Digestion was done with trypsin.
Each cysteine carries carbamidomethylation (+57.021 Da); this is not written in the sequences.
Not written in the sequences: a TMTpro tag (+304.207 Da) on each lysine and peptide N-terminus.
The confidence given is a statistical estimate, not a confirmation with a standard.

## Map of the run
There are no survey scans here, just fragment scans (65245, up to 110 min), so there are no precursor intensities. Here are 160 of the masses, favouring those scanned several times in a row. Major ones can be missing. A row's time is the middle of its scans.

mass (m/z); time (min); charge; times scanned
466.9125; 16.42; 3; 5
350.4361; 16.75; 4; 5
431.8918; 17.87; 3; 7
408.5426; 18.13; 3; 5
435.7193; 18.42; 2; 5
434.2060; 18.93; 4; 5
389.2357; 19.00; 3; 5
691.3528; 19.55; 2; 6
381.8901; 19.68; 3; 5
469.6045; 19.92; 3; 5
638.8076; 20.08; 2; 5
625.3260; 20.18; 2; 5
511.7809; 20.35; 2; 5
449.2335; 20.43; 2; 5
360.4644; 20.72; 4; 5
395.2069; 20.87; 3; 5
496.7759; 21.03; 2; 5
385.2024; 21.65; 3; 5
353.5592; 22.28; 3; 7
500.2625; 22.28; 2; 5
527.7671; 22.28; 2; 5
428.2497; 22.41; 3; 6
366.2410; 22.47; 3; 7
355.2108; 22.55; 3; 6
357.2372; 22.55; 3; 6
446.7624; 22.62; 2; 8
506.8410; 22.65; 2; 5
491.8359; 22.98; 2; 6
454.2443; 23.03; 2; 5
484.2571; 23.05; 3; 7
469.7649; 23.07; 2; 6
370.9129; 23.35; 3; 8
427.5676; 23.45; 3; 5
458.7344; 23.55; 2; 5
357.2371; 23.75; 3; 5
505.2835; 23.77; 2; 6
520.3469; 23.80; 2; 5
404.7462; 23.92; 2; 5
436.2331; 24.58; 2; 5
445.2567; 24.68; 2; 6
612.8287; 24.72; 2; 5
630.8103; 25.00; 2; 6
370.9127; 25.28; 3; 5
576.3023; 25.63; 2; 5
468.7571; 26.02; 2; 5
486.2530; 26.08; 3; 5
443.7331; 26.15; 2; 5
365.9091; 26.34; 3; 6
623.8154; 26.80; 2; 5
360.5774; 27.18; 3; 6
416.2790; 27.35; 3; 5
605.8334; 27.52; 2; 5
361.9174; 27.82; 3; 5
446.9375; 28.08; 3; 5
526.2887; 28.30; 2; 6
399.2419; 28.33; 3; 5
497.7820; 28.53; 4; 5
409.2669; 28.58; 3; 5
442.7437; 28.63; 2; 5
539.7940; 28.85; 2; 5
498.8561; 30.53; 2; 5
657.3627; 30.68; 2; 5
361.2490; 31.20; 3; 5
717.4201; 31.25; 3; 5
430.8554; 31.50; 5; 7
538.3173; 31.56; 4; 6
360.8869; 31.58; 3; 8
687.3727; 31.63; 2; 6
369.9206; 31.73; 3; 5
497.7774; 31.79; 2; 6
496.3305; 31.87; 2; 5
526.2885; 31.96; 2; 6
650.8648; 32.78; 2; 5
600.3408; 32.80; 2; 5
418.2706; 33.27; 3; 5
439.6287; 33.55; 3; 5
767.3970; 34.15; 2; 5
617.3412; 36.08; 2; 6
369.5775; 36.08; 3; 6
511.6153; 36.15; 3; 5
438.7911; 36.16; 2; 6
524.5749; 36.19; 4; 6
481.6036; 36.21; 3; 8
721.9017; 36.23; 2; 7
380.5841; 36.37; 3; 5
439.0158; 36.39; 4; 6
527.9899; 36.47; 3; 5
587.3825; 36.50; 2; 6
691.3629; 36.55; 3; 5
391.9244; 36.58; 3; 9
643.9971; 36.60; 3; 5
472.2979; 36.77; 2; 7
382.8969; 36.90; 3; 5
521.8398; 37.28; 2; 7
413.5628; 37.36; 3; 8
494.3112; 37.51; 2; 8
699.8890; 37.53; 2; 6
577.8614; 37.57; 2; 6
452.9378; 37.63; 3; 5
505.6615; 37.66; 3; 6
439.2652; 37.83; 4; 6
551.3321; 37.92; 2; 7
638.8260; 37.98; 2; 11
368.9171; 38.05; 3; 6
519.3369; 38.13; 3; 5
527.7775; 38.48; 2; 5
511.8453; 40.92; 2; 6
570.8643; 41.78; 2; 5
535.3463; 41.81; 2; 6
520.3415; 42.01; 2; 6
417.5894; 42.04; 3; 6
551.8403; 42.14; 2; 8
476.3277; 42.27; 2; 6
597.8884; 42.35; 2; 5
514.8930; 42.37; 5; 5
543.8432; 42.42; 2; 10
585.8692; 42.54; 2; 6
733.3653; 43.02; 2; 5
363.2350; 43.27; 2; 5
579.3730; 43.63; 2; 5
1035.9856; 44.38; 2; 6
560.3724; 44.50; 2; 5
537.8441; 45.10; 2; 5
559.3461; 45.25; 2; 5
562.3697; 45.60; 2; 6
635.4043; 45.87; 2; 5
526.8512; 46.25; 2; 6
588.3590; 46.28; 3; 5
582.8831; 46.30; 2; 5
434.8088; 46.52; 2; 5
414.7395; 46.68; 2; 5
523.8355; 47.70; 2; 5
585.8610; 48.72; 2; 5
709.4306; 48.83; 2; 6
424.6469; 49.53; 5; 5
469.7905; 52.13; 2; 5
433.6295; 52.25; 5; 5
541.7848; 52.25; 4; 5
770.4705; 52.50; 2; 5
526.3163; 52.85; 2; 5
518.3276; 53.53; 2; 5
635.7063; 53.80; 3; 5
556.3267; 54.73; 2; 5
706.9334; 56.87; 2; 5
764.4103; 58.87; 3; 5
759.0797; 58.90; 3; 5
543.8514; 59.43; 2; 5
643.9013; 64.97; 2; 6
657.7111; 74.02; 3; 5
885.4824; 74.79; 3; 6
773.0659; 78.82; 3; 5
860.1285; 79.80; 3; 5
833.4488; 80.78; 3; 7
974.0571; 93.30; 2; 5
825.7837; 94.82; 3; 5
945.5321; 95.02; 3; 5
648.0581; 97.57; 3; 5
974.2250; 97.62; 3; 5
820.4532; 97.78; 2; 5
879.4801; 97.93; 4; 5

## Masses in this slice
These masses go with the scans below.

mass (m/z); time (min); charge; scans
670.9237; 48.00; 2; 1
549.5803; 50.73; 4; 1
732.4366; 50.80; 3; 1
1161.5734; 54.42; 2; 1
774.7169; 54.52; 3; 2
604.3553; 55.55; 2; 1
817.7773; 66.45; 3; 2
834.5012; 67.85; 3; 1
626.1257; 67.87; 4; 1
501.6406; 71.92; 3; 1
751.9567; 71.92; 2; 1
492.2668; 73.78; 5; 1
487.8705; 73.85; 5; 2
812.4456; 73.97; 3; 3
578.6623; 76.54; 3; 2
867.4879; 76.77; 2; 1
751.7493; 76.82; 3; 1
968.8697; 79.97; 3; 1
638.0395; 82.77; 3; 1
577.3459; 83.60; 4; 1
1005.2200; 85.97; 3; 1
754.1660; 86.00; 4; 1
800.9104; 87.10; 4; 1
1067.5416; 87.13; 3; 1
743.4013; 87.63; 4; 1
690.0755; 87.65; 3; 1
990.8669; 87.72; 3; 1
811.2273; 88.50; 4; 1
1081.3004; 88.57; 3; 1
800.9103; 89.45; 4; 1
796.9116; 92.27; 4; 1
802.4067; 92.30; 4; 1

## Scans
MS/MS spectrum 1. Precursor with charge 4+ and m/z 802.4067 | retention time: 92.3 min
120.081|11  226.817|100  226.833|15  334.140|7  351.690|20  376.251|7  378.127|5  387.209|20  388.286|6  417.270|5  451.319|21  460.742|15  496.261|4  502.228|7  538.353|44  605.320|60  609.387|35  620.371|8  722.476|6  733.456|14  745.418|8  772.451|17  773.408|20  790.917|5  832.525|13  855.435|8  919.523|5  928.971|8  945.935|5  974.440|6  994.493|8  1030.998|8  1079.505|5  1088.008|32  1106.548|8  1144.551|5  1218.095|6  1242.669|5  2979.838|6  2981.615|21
Annotated peaks: immonium F (120.08), internal FAD (334.14), y1 (451.32), internal PAFAD (502.23), y2 (538.35), b3 (605.32), y3 (609.39), a5 (745.42), y4 (772.45), b5 (773.41), y12++ (855.44), y5 (919.52), y13++ (928.97), y14++ (994.49), b8 (1106.55)
Best match: DANPAFADLMFEQNGLNLFYASK + a sodium ion in place of a proton (+21.982 Da) (site open), probability 90%

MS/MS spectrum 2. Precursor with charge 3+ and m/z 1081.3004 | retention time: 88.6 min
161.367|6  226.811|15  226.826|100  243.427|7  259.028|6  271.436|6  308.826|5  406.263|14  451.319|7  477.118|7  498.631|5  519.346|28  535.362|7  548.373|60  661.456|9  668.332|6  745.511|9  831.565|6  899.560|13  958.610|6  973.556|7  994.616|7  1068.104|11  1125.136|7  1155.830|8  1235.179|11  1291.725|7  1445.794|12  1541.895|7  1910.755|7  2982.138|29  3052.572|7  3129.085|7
Annotated peaks: b1 (406.26), y1 (451.32), b2 (519.35), y2 (548.37), y3 (661.46), y5 (831.57), b6 (973.56), y6 (994.62), b13++ (1068.10), b10 (1445.79)
Best match: TLPVEEPLFDQKELYGIIPK, probability 99%

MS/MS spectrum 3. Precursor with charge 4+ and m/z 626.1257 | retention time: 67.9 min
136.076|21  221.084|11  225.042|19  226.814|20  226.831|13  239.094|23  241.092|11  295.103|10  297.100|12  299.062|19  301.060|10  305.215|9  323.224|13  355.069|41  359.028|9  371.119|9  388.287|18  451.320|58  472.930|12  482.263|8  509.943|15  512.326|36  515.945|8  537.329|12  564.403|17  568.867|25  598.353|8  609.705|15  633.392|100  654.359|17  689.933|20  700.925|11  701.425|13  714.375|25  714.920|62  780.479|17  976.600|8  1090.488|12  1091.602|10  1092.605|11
Annotated peaks: immonium Y (136.08), cleaved tag (305.22), y1 (451.32), b4++ (512.33), y7++ (537.33), y2 (564.40), b5++ (568.87), b6++ (633.39), b7++ (714.92), y4 (780.48), y6 (976.60)
Best match: KTGQIEYPPVTDLK, probability 99%

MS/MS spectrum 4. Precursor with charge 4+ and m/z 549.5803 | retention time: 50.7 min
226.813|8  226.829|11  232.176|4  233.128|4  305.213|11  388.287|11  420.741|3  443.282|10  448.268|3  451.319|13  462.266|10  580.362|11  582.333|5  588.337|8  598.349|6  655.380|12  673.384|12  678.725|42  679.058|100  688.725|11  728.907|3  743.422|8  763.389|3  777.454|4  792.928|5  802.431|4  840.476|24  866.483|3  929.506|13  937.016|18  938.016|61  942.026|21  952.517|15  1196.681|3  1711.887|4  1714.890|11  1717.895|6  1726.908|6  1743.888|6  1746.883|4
Annotated peaks: cleaved tag (305.21), y4++ (420.74), y1 (451.32), b5++ (462.27), y2 (580.36), b9+++ (582.33), y3 (743.42), b4-NH3 (777.45), y4 (840.48)
Best match: RYGIEKPYEK, probability 90%

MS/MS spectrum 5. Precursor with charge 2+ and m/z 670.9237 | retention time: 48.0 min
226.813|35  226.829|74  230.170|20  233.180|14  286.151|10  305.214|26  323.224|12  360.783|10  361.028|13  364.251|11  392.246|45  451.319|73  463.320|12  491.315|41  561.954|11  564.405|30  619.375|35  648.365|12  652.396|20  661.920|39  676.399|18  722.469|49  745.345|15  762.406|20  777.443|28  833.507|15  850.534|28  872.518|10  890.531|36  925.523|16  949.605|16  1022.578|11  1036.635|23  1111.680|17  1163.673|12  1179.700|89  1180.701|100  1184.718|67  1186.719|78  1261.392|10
Annotated peaks: cleaved tag (305.21), a1 (364.25), b1 (392.25), y1 (451.32), a2 (463.32), b2 (491.32), y2 (564.41), b3 (619.38), p-H2O++ (661.92), b4 (676.40), y4 (722.47), b5 (777.44), y5-NH3 (833.51), y5 (850.53), b6-H2O (872.52), b6 (890.53), y6 (949.61)
Best match: SVQGTLK, probability 99%

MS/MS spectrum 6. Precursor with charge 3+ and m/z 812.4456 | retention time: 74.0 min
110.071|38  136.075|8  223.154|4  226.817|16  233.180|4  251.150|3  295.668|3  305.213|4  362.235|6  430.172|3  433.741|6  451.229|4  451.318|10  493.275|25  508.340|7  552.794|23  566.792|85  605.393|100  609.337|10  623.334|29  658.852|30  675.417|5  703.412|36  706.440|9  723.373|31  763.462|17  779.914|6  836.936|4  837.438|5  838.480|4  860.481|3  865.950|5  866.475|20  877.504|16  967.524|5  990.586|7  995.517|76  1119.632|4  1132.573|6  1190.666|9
Annotated peaks: immonium H (110.07), immonium Y (136.08), internal HI-CO (223.15), internal HI (251.15), cleaved tag (305.21), b1 (362.24), internal YEH (430.17), internal EHIA (451.23), y1 (451.32), b2 (493.28), y2 (508.34), b7++ (566.79), y3 (605.39), b8++ (623.33), b9++ (658.85), a4 (675.42), b4 (703.41), y4 (706.44), b10++ (723.37), y5 (763.46), b11++ (779.91), b12++ (836.94), b12++ isotope (837.44), a5 (838.48), y6-NH3 (860.48), b5 (866.48), y6 (877.50), a6 (967.52), y7 (990.59), b6 (995.52), y8 (1119.63), b7 (1132.57), y9 (1190.67)
Best match: GMPLYEHIAELNGTPGK, probability 99%

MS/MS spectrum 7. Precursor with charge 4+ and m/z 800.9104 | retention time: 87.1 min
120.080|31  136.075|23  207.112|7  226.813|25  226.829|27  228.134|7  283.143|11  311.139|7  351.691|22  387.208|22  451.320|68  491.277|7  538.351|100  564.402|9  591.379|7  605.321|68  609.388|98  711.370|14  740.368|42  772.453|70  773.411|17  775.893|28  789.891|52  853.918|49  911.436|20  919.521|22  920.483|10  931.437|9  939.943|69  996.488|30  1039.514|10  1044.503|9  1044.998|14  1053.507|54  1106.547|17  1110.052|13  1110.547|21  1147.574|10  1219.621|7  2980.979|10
Against scan 1, this peptide measures about 5.99 Da lighter. Shared peaks include that scan's b3, b5, b8, y1, y2, y3, y4 and y5.
Annotated peaks: immonium F (120.08), immonium Y (136.08), internal LN (228.13), internal FY-CO (283.14), internal FY (311.14), y1 (451.32), b2 (491.28), y2 (538.35), y3-H2O (591.38), b3 (605.32), y3 (609.39), y4 (772.45), b5 (773.41), y5 (919.52), b6 (920.48), b8 (1106.55), b9 (1219.62)
Best match: DANPAFADLM(ox)FEQNGLNLFYASK, probability 99%

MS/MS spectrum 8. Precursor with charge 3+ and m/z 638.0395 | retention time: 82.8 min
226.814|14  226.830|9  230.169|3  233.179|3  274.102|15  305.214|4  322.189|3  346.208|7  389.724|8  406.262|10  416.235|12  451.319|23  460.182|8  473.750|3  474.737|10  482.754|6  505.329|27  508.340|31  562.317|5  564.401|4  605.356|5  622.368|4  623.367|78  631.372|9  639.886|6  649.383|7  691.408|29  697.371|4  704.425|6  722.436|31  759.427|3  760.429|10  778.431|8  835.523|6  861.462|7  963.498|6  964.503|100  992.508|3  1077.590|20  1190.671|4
Annotated peaks: internal SAD (274.10), cleaved tag (305.21), b1 (406.26), y1 (451.32), internal WSAD (460.18), b2 (505.33), y2 (508.34), y3-H2O (605.36), y3 (623.37), b3 (691.41), y4-H2O (704.43), y4 (722.44), b4-H2O (760.43), y5 (835.52), b6 (964.50), b7 (1077.59), b8 (1190.67)
Best match: TVWSADLLVN(deam)GK, probability 99%

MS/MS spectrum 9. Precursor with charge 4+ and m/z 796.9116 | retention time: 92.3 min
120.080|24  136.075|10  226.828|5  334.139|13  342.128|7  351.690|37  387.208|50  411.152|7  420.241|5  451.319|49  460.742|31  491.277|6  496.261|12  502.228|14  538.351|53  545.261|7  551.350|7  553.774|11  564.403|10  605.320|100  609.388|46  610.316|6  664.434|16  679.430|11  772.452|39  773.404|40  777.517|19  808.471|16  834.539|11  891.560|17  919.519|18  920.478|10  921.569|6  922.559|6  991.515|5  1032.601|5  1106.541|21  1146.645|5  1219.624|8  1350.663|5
Relative to scan 7, the neutral mass is about 16.00 Da lighter. The peaks in common include that scan's b6, b8, b9, y1, y2, y3, y4 and y5.
Annotated peaks: immonium F (120.08), immonium Y (136.08), internal FAD (334.14), b1 (420.24), y1 (451.32), b2 (491.28), internal PAFAD (502.23), y2 (538.35), b3 (605.32), y3 (609.39), y4 (772.45), b5 (773.40), y5 (919.52), b6 (920.48), b7 (991.52), y6 (1032.60), b8 (1106.54), y7 (1146.65), b9 (1219.62), b10 (1350.66)
Best match: DANPAFADLMFEQNGLNLFYASK, probability 99%
Probably mixed in: FVLLGGPEDSFIEDIK, 3+, precursor 796.45. Ions: b2 (551.35), y2 (564.40), b3 (664.43), y3 (679.43), b4 (777.52), y4 (808.47), b5 (834.54), b6 (891.56)

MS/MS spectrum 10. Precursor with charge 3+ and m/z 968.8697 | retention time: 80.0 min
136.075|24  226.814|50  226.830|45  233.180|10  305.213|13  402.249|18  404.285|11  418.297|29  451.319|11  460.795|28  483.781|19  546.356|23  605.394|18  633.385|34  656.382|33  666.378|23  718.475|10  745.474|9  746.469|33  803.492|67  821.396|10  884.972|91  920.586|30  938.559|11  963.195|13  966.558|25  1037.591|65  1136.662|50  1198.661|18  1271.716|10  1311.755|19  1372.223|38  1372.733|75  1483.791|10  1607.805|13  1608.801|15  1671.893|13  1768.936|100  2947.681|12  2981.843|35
Annotated peaks: immonium Y (136.08), cleaved tag (305.21), b1 (418.30), y5++ (460.80), b2 (546.36), a3 (605.39), b3 (633.39), y8++ (656.38), a4 (718.48), b4 (746.47), b5 (803.49), y13++ (884.97), y5 (920.59), a6 (938.56), p-NH3+++ (963.20), b6 (966.56), b7 (1037.59), b8 (1136.66), y7 (1198.66), y8 (1311.76), y10 (1483.79), y12 (1671.89), y13 (1768.94)
Best match: LQSLGYAVPSTGDIYDAELKR, probability 99%

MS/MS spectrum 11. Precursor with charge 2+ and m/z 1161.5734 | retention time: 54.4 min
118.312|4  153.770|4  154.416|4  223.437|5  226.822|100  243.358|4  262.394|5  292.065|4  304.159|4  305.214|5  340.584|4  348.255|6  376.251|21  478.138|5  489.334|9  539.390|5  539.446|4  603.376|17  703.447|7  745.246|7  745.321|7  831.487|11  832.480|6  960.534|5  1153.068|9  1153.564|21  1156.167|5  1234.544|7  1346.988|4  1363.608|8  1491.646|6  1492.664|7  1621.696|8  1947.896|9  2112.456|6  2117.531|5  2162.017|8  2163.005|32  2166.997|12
Annotated peaks: y2 (304.16), cleaved tag (305.21), a1 (348.26), b1 (376.25), b2 (489.33), b3 (603.38), b5 (831.49), b6 (960.53), p-NH3++ (1153.07), p-NH3++ isotope (1153.56), y10 (1234.54), y12 (1491.65)
Best match: ALNVEEQSVQETEQEER, probability 90%

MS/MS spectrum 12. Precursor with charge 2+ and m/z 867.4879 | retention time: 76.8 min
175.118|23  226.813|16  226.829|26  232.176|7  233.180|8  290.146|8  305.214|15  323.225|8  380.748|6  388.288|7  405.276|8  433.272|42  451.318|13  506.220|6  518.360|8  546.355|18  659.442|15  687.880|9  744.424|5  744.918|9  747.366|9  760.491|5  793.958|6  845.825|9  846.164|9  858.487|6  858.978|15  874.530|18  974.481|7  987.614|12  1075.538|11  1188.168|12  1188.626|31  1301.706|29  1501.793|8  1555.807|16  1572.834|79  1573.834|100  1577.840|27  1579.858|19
Annotated peaks: y1 (175.12), y2 (290.15), cleaved tag (305.21), a1 (405.28), b1 (433.27), y4 (506.22), a2 (518.36), b2 (546.36), b3 (659.44), y6 (747.37), b4 (760.49), p-H2O++ (858.49), p-NH3++ (858.98), b5 (874.53), y8 (974.48), b6 (987.61), y9 (1075.54), y10 (1188.63), y11 (1301.71)
Best match: QILTNIIQSEDR, probability 99%

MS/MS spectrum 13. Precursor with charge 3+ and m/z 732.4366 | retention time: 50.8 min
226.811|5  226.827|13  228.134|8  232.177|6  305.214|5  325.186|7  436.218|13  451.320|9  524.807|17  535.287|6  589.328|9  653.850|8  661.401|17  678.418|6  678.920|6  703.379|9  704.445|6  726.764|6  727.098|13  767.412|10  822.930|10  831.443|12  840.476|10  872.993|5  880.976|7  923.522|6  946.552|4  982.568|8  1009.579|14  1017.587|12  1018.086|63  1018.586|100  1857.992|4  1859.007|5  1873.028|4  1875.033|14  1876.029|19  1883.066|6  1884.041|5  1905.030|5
Annotated peaks: cleaved tag (305.21), y1 (451.32), b6++ (678.42), b6++ isotope (678.92), p-NH3+++ (726.76), p-NH3+++ isotope (727.10), y4 (840.48), b9++ (872.99), b5 (923.52)
Best match: RYGIEKPYEK, probability 90%

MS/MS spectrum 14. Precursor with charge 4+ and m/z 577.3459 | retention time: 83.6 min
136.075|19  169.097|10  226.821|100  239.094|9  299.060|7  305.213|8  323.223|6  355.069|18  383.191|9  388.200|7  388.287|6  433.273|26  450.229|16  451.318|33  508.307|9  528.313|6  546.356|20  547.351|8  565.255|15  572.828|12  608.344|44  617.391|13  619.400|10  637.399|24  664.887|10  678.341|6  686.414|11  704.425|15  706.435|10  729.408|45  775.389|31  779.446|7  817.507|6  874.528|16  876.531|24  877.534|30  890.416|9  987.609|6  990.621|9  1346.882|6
Annotated peaks: immonium Y (136.08), cleaved tag (305.21), y1 (451.32), b3++ (508.31), b4++ (572.83), b5++ (608.34), y2 (637.40), b6++ (664.89), b7++ (729.41), a3 (987.61)
Best match: KYDEAIEVLWK, probability 99%

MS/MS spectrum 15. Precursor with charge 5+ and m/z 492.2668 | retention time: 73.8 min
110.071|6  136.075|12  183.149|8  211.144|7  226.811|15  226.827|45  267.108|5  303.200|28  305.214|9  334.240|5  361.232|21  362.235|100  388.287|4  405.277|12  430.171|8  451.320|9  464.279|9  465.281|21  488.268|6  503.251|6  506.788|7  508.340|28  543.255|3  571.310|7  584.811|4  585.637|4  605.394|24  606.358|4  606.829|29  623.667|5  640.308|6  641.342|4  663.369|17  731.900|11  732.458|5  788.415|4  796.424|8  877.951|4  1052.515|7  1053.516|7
Against scan 6, this peptide measures about 21.98 Da heavier. Shared peaks include scan 6's b1, y1, y2 and y3.
Annotated peaks: immonium H (110.07), immonium Y (136.08), internal PL-CO (183.15), internal PL (211.14), internal EH (267.11), y3++ (303.20), cleaved tag (305.21), a1 (334.24), b1 (362.24), internal YEH (430.17), y1 (451.32), a2 (465.28), y11+++ (488.27), internal PLYE (503.25), y2 (508.34), internal LYEH (543.26), y8++ (571.31), y13+++ (585.64), y3 (605.39), y9++ (606.83), internal PLYEH (640.31), y10++ (663.37), y11++ (731.90), y12++ (796.42), y13++ (877.95)
Best match: GMPLYEHIAELNGTPGK and a sodium ion in place of a proton (+21.982 Da), position not fixed by the fragments, probability 90%

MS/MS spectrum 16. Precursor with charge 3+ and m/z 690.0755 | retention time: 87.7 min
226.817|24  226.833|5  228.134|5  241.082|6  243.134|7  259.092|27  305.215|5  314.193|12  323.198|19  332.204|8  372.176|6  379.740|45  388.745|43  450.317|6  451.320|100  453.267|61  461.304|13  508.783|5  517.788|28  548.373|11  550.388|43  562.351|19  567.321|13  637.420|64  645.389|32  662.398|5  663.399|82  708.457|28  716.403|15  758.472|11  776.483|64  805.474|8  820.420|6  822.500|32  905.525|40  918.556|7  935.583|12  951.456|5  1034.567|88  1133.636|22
Annotated peaks: internal LN (228.13), internal EE-H2O (241.08), internal IE (243.13), internal EE (259.09), cleaved tag (305.22), internal IEE (372.18), y1 (451.32), b2 (461.30), y2 (550.39), b3 (562.35), y3 (637.42), b4-H2O (645.39), b4 (663.40), y4 (708.46), b5-H2O (758.47), b5 (776.48), y5-NH3 (805.47), y5 (822.50), b6 (905.53), y6-NH3 (918.56), y6 (935.58), b7 (1034.57), b8 (1133.64)
Best match: GVTTIEEVLNASVK, probability 99%

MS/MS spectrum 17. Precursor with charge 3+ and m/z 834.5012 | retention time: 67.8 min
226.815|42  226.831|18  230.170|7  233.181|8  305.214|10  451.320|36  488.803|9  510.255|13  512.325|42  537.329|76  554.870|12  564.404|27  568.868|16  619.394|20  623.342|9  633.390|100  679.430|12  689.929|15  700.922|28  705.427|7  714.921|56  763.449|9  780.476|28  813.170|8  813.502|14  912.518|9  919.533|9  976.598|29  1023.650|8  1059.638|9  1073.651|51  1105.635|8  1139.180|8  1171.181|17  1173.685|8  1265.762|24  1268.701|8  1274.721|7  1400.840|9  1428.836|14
Same neutral mass as scan 3, at another charge and at about the same time. Recurring here: scan 3's b5++, b6++, b7++, y1, y2, y4, y6 and y7++.
Annotated peaks: cleaved tag (305.21), y1 (451.32), y6++ (488.80), internal PPVTD (510.26), b4++ (512.33), y7++ (537.33), y2 (564.40), b5++ (568.87), internal PPVTDL (623.34), b6++ (633.39), y3 (679.43), b7++ (714.92), b8++ (763.45), y4 (780.48), y6 (976.60), b4 (1023.65), y7 (1073.65), b6 (1265.76), a7 (1400.84), b7 (1428.84)
Best match: KTGQIEYPPVTDLK, probability 99%

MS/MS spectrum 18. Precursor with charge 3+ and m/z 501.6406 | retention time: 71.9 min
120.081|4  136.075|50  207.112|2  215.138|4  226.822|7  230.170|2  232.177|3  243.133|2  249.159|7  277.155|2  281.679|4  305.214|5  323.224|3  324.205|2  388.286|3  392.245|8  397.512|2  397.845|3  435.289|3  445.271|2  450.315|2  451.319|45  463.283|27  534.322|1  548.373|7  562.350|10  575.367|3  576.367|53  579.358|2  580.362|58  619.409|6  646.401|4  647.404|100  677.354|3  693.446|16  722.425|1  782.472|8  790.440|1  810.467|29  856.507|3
Annotated peaks: immonium Y (136.08), internal LE-CO (215.14), internal LE (243.13), internal YL-CO (249.16), internal YL (277.16), y2-H2O++ (281.68), cleaved tag (305.21), b1 (392.25), a2 (435.29), b2-H2O (445.27), y1 (451.32), b2 (463.28), a3 (548.37), y2-H2O (562.35), b3 (576.37), y2 (580.36), a4 (619.41), b4 (647.40), y3 (693.45), a5 (782.47), b5 (810.47), y4 (856.51)
Best match: SALAYLEK, probability 99%

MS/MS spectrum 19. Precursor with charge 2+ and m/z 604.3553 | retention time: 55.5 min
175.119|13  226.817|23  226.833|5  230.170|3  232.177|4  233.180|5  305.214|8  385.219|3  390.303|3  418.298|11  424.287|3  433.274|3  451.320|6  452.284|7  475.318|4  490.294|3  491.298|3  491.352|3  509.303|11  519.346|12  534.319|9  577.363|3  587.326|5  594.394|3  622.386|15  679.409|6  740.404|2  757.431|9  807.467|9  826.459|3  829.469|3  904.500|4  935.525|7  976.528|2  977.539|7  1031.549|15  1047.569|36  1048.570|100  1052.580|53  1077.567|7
Annotated peaks: none
Best match: no confident match

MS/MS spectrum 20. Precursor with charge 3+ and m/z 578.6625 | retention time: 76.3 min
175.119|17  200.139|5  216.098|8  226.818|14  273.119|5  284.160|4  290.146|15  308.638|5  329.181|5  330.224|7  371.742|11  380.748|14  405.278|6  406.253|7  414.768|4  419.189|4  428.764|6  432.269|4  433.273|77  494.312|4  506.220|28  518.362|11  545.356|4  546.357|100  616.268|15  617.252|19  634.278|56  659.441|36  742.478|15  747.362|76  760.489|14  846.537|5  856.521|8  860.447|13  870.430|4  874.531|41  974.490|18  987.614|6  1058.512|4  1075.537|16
Same neutral mass as scan 12, at another charge and at about the same time. Shared peaks include scan 12's b5, b6, y1, y2, y4, y6, y8 and y9.
Annotated peaks: y1 (175.12), internal TN (216.10), y2-NH3 (273.12), y2 (290.15), y5-H2O++ (308.64), internal LTN (329.18), a1 (405.28), y3 (419.19), b1 (433.27), y4 (506.22), a2 (518.36), b2 (546.36), y5-H2O (616.27), y5-NH3 (617.25), y5 (634.28), b3 (659.44), b4-H2O (742.48), y6 (747.36), b4 (760.49), a5 (846.54), b5-H2O (856.52), y7 (860.45), b5 (874.53), y8 (974.49), b6 (987.61), y9-NH3 (1058.51), y9 (1075.54)
Best match: QILTNIIQSEDR, probability 99%

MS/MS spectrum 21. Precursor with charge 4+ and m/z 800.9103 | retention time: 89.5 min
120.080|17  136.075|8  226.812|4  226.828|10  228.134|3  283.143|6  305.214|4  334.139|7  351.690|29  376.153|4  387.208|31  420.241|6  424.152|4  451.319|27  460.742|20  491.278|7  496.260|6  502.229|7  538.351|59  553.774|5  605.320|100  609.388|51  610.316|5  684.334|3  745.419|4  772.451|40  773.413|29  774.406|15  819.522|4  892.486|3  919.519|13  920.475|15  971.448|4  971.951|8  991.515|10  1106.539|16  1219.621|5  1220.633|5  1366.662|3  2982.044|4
Same precursor as scan 7, but 2 min later. Recurring here: scan 7's b6, b8, b9, y1, y2, y3, y4 and y5.
Annotated peaks: immonium F (120.08), immonium Y (136.08), internal LN (228.13), cleaved tag (305.21), internal FAD (334.14), internal DLM(ox) (376.15), b1 (420.24), internal M(ox)FE (424.15), y1 (451.32), b2 (491.28), internal PAFAD (502.23), y2 (538.35), b3 (605.32), y3 (609.39), a5 (745.42), y4 (772.45), b5 (773.41), a6 (892.49), y5 (919.52), b6 (920.48), b7 (991.52), b8 (1106.54), b9 (1219.62), b9 isotope (1220.63), b10 (1366.66)
Best match: DANPAFADLM(ox)FEQNGLNLFYASK, probability 99%

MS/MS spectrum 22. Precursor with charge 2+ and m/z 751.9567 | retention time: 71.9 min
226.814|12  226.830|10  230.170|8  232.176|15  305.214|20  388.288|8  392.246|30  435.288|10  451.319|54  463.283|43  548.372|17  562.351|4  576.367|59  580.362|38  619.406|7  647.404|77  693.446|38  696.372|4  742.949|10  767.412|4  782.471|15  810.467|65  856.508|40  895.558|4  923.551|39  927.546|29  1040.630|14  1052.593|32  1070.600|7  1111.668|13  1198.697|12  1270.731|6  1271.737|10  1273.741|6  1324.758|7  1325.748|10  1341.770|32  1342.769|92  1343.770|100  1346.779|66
Same neutral mass as scan 18, at another charge and at about the same time. Shared peaks include that scan's b2, b3, b4, b5, y1, y2, y3 and y4.
Annotated peaks: cleaved tag (305.21), b1 (392.25), a2 (435.29), y1 (451.32), b2 (463.28), a3 (548.37), y2-H2O (562.35), b3 (576.37), y2 (580.36), a4 (619.41), b4 (647.40), y3 (693.45), p-H2O++ (742.95), a5 (782.47), b5 (810.47), y4 (856.51), a6 (895.56), b6 (923.55), y5 (927.55), y6 (1040.63), b7 (1052.59), y7 (1111.67)
Best match: SALAYLEK, probability 99%

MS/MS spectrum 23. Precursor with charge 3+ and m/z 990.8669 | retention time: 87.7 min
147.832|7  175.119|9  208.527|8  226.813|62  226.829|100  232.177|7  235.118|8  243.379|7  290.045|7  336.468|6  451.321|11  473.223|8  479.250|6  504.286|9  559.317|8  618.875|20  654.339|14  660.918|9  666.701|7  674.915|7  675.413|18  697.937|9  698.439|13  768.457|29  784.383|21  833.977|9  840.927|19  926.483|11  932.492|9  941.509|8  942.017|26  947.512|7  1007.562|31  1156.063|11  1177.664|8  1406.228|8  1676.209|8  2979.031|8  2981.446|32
Annotated peaks: y1 (175.12), y9++ (504.29), y5 (559.32), b9++ (654.34), b11++ (784.38), b12++ (840.93), y9 (1007.56), y11 (1177.66)
Best match: ERPGVMFADMELIGIPHTIVLGDR, probability 90%

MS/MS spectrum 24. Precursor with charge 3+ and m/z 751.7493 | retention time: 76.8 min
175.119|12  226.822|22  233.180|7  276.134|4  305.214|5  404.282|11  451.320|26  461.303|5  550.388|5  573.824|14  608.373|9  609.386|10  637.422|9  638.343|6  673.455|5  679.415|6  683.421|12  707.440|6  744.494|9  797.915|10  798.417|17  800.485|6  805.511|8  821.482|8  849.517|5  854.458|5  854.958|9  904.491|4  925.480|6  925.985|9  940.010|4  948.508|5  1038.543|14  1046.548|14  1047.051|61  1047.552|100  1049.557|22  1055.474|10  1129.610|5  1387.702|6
Annotated peaks: y1 (175.12), cleaved tag (305.21), b1 (404.28), y10++ (573.82), y11++ (638.34), b3 (679.42), y6 (683.42), b5 (849.52), y16++ (925.48), y16++ isotope (925.99), y10-NH3 (1129.61), y12-NH3 (1387.70)
Best match: VFQAVEESGYRPNLLAR, probability 90%

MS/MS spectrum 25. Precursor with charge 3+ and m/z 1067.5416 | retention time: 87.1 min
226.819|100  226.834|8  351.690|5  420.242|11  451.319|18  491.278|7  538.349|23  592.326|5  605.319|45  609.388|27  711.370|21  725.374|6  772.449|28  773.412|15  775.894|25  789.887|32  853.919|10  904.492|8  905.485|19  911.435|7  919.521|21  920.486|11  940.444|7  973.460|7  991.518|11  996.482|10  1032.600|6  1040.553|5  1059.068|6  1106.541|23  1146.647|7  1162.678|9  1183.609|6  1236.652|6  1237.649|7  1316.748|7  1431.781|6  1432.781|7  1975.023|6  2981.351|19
Same neutral mass as scan 21, at another charge, but 2 min earlier. Recurring here: scan 21's b6, b7, b8, y1, y2, y3, y4 and y5.
Annotated peaks: b1 (420.24), y1 (451.32), b2 (491.28), y2 (538.35), b3 (605.32), y3 (609.39), y4 (772.45), b5 (773.41), y5 (919.52), b6 (920.49), b7 (991.52), y6 (1032.60), b8 (1106.54), y7 (1146.65), y9 (1316.75)
Best match: DANPAFADLM(ox)FEQNGLNLFYASK, probability 99%

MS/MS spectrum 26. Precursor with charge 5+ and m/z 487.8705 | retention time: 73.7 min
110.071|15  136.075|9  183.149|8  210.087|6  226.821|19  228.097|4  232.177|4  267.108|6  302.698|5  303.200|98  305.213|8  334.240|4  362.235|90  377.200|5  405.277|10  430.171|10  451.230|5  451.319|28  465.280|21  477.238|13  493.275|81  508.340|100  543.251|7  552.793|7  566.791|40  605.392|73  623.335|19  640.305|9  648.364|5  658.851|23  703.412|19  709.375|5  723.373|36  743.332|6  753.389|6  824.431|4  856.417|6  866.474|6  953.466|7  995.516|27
The same neutral mass as scan 6, in a different charge state and at about the same time. Recurring here: that scan's b6, b7++, b8++, b9++, b10++, y1, y2 and y3.
Annotated peaks: immonium H (110.07), immonium Y (136.08), internal EH (267.11), y3++ (303.20), cleaved tag (305.21), a1 (334.24), b1 (362.24), internal YEH (430.17), internal EHIA (451.23), y1 (451.32), a2 (465.28), b2 (493.28), y2 (508.34), internal LYEH (543.25), b7++ (566.79), y3 (605.39), b8++ (623.34), internal PLYEH (640.31), b9++ (658.85), b4 (703.41), b10++ (723.37), internal PLYEHI (753.39), b5 (866.47), b6 (995.52)
Best match: GMPLYEHIAELNGTPGK, probability 99%

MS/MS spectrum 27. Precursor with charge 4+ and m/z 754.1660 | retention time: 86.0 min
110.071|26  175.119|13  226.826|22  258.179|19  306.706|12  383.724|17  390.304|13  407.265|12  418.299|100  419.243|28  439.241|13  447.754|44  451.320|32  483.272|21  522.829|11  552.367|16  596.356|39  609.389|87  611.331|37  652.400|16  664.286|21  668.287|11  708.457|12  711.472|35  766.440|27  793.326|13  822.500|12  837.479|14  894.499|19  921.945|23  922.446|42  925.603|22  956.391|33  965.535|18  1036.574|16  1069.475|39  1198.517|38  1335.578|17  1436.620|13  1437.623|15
Annotated peaks: a1 (390.30), b1 (418.30), y1 (451.32), y2 (552.37), y3 (609.39), b3 (652.40), y4 (708.46), b4 (766.44), y5 (822.50), b5 (837.48), b6 (894.50), b7 (965.54), b8 (1036.57)
Best match: ISFNAGAANASIDALGLTAENVGTK, probability 99%
Probably mixed in: IPPVITHEIYEGWMDR, 3+, precursor 754.06. Ions: y1 (175.12), y5 (664.29), b4 (711.47), y6 (793.33), b6 (925.60), y7 (956.39), y8 (1069.48), y9 (1198.52), y10 (1335.58), y11 (1436.62)

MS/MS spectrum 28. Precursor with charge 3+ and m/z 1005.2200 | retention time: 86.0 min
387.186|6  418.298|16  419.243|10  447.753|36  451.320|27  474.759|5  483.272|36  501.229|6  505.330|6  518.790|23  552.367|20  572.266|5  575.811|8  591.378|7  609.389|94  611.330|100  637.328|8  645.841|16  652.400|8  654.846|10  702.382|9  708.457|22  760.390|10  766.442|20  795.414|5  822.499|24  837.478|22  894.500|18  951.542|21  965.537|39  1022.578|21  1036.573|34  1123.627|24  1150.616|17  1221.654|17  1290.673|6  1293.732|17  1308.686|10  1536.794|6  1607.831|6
Same neutral mass as scan 27, in a different charge state and at about the same time. Shared peaks include scan 27's b6, b7, b8, y1, y2, y3, y4 and y5.
Annotated peaks: internal ASID (387.19), b1 (418.30), y1 (451.32), b2 (505.33), y2 (552.37), y3-H2O (591.38), y3 (609.39), b3 (652.40), y4 (708.46), b4 (766.44), y5 (822.50), b5 (837.48), b6 (894.50), y6 (951.54), b7 (965.54), y7 (1022.58), b8 (1036.57), y8 (1123.63), b9 (1150.62), b10 (1221.65), b11-H2O (1290.67), y10 (1293.73), b11 (1308.69), b13 (1536.79), b14 (1607.83)
Best match: ISFNAGAANASIDALGLTAENVGTK, probability 99%

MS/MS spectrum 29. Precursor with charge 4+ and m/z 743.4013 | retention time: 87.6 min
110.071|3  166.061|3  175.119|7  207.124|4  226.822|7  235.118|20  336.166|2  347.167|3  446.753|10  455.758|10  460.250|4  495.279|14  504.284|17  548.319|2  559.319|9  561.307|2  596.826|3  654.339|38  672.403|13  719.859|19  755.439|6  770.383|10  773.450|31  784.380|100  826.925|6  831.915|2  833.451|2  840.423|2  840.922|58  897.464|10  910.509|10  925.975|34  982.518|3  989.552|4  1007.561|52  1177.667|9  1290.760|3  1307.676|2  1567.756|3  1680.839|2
Same neutral mass as scan 23, in a different charge state and at about the same time. Shared peaks include scan 23's b9++, b11++, b12++, y1, y5, y9, y9++ and y11.
Annotated peaks: immonium H (110.07), y1 (175.12), internal PH-CO (207.12), internal PH (235.12), internal PHT (336.17), y3 (347.17), y8-H2O++ (446.75), y8++ (455.76), y4 (460.25), y9-H2O++ (495.28), y9++ (504.28), internal PHTIV (548.32), y5 (559.32), b7++ (561.31), b8++ (596.83), b9++ (654.34), y6 (672.40), b10++ (719.86), y7-H2O (755.44), y7 (773.45), b11++ (784.38), b12-H2O++ (831.92), b12++ (840.92), b13++ (897.46), y8 (910.51), b14++ (925.98), b15++ (982.52), y9-H2O (989.55), y9 (1007.56), y11 (1177.67), y12 (1290.76), b9 (1307.68), b11 (1567.76), b12 (1680.84)
Best match: ERPGVMFADMELIGIPHTIVLGDR, probability 99%

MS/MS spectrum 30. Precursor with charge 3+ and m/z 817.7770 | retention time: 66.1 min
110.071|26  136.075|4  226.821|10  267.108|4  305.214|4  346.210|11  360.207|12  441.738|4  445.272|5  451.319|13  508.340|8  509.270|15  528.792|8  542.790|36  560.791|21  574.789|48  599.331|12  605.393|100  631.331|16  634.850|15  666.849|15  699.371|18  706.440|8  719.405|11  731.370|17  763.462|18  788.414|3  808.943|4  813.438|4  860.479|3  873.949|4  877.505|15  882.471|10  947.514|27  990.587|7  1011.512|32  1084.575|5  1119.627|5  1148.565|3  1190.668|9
Compared with scan 26, the neutral mass is about 15.99 Da heavier. The peaks in common include that scan's y1, y2 and y3. Shifted by that mass, divided by the ion's charge: that scan's b2 to 509.27, b4 to 719.41, b5 to 882.47, b6 to 1011.51, b7++ to 574.79.
Annotated peaks: immonium H (110.07), immonium Y (136.08), internal EH (267.11), cleaved tag (305.21), b2-CH4SO (445.27), y1 (451.32), y2 (508.34), b2 (509.27), b7++ (574.79), y3 (605.39), b8++ (631.33), b9++ (666.85), y4 (706.44), b4 (719.41), b10++ (731.37), y5 (763.46), y6-NH3 (860.48), y6 (877.51), b5 (882.47), b6-CH4SO (947.51), y7 (990.59), b6 (1011.51), b7-CH4SO (1084.58), y8 (1119.63), b7 (1148.57), y9 (1190.67)
Best match: GM(ox)PLYEHIAELNGTPGK, probability 99%

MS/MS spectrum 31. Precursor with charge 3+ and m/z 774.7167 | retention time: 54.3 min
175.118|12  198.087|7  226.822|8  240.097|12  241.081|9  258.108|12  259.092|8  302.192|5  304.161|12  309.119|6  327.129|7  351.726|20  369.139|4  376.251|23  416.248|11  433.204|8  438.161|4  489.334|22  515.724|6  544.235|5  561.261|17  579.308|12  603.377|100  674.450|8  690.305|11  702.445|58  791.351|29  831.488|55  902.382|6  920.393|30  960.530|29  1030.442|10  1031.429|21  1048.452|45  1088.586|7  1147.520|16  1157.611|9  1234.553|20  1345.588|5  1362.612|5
Same neutral mass as scan 11, at another charge and at about the same time. Recurring here: that scan's b1, b2, b3, b5, b6, y2 and y10.
Annotated peaks: y1 (175.12), internal EQ-H2O (240.10), internal EE-H2O (241.08), internal EQ (258.11), internal EE (259.09), y2 (304.16), b1 (376.25), y3 (433.20), b2 (489.33), y8-H2O++ (515.72), y4-NH3 (544.24), y4 (561.26), b3 (603.38), a4 (674.45), y5 (690.31), b4 (702.45), y6 (791.35), b5 (831.49), y7-H2O (902.38), y7 (920.39), b6 (960.53), y8-H2O (1030.44), y8-NH3 (1031.43), y8 (1048.45), b7 (1088.59), y9 (1147.52), b8-H2O (1157.61), y10 (1234.55), y11-NH3 (1345.59), y11 (1362.61)
Best match: ALNVEEQSVQETEQEER, probability 99%

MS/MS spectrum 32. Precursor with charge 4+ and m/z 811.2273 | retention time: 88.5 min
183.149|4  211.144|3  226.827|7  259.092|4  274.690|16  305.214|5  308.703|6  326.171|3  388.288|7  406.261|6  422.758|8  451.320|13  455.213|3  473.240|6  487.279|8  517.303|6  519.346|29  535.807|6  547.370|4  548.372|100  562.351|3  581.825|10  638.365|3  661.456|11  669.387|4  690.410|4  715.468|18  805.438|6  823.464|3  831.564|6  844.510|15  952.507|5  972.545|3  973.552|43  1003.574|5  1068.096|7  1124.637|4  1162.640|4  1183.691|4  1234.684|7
Same neutral mass as scan 2, in a different charge state and at about the same time. Recurring here: scan 2's b1, b2, b6, b13++, y1, y2, y3 and y5.
Annotated peaks: internal LP-CO (183.15), internal LP (211.14), internal EE (259.09), y2++ (274.69), cleaved tag (305.21), internal PVE (326.17), b1 (406.26), y1 (451.32), internal PVEE (455.21), internal PLFD (473.24), b2 (519.35), y2 (548.37), internal KE (562.35), y3 (661.46), internal QKE (690.41), b4 (715.47), internal DQKE (805.44), internal FDQK (823.46), y5 (831.56), b5 (844.51), b6 (973.55), b12++ (1003.57), b13++ (1068.10), b14++ (1124.64), b8 (1183.69), b16++ (1234.68)
Best match: TLPVEEPLFDQKELYGIIPK, probability 99%

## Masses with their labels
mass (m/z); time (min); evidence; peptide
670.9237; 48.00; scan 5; SVQGTLK
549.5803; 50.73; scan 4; RYGIEKPYEK
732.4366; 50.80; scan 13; RYGIEKPYEK
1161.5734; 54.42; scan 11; ALNVEEQSVQETEQEER
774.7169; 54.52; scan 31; ALNVEEQSVQETEQEER
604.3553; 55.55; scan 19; unassigned
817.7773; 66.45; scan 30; GM(ox)PLYEHIAELNGTPGK
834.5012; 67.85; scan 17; KTGQIEYPPVTDLK
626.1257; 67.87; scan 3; KTGQIEYPPVTDLK
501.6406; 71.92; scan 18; SALAYLEK
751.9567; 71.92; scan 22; SALAYLEK
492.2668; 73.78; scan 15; GMPLYEHIAELNGTPGK and a sodium ion in place of a proton (+21.982 Da), position not fixed by the fragments
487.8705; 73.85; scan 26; GMPLYEHIAELNGTPGK
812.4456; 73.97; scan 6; GMPLYEHIAELNGTPGK
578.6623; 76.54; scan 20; QILTNIIQSEDR
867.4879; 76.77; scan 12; QILTNIIQSEDR
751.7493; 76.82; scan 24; VFQAVEESGYRPNLLAR
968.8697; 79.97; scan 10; LQSLGYAVPSTGDIYDAELKR
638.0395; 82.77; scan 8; TVWSADLLVN(deam)GK
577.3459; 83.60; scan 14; KYDEAIEVLWK
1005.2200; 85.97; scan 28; ISFNAGAANASIDALGLTAENVGTK
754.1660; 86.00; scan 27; ISFNAGAANASIDALGLTAENVGTK
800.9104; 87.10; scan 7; DANPAFADLM(ox)FEQNGLNLFYASK
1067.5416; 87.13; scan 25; DANPAFADLM(ox)FEQNGLNLFYASK
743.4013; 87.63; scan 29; ERPGVMFADMELIGIPHTIVLGDR
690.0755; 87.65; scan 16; GVTTIEEVLNASVK
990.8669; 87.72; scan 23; ERPGVMFADMELIGIPHTIVLGDR
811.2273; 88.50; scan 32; TLPVEEPLFDQKELYGIIPK
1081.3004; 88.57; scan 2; TLPVEEPLFDQKELYGIIPK
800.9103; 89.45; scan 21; DANPAFADLM(ox)FEQNGLNLFYASK
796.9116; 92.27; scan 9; DANPAFADLMFEQNGLNLFYASK
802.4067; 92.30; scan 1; DANPAFADLMFEQNGLNLFYASK with a sodium ion in place of a proton (+21.982 Da) (unlocalised)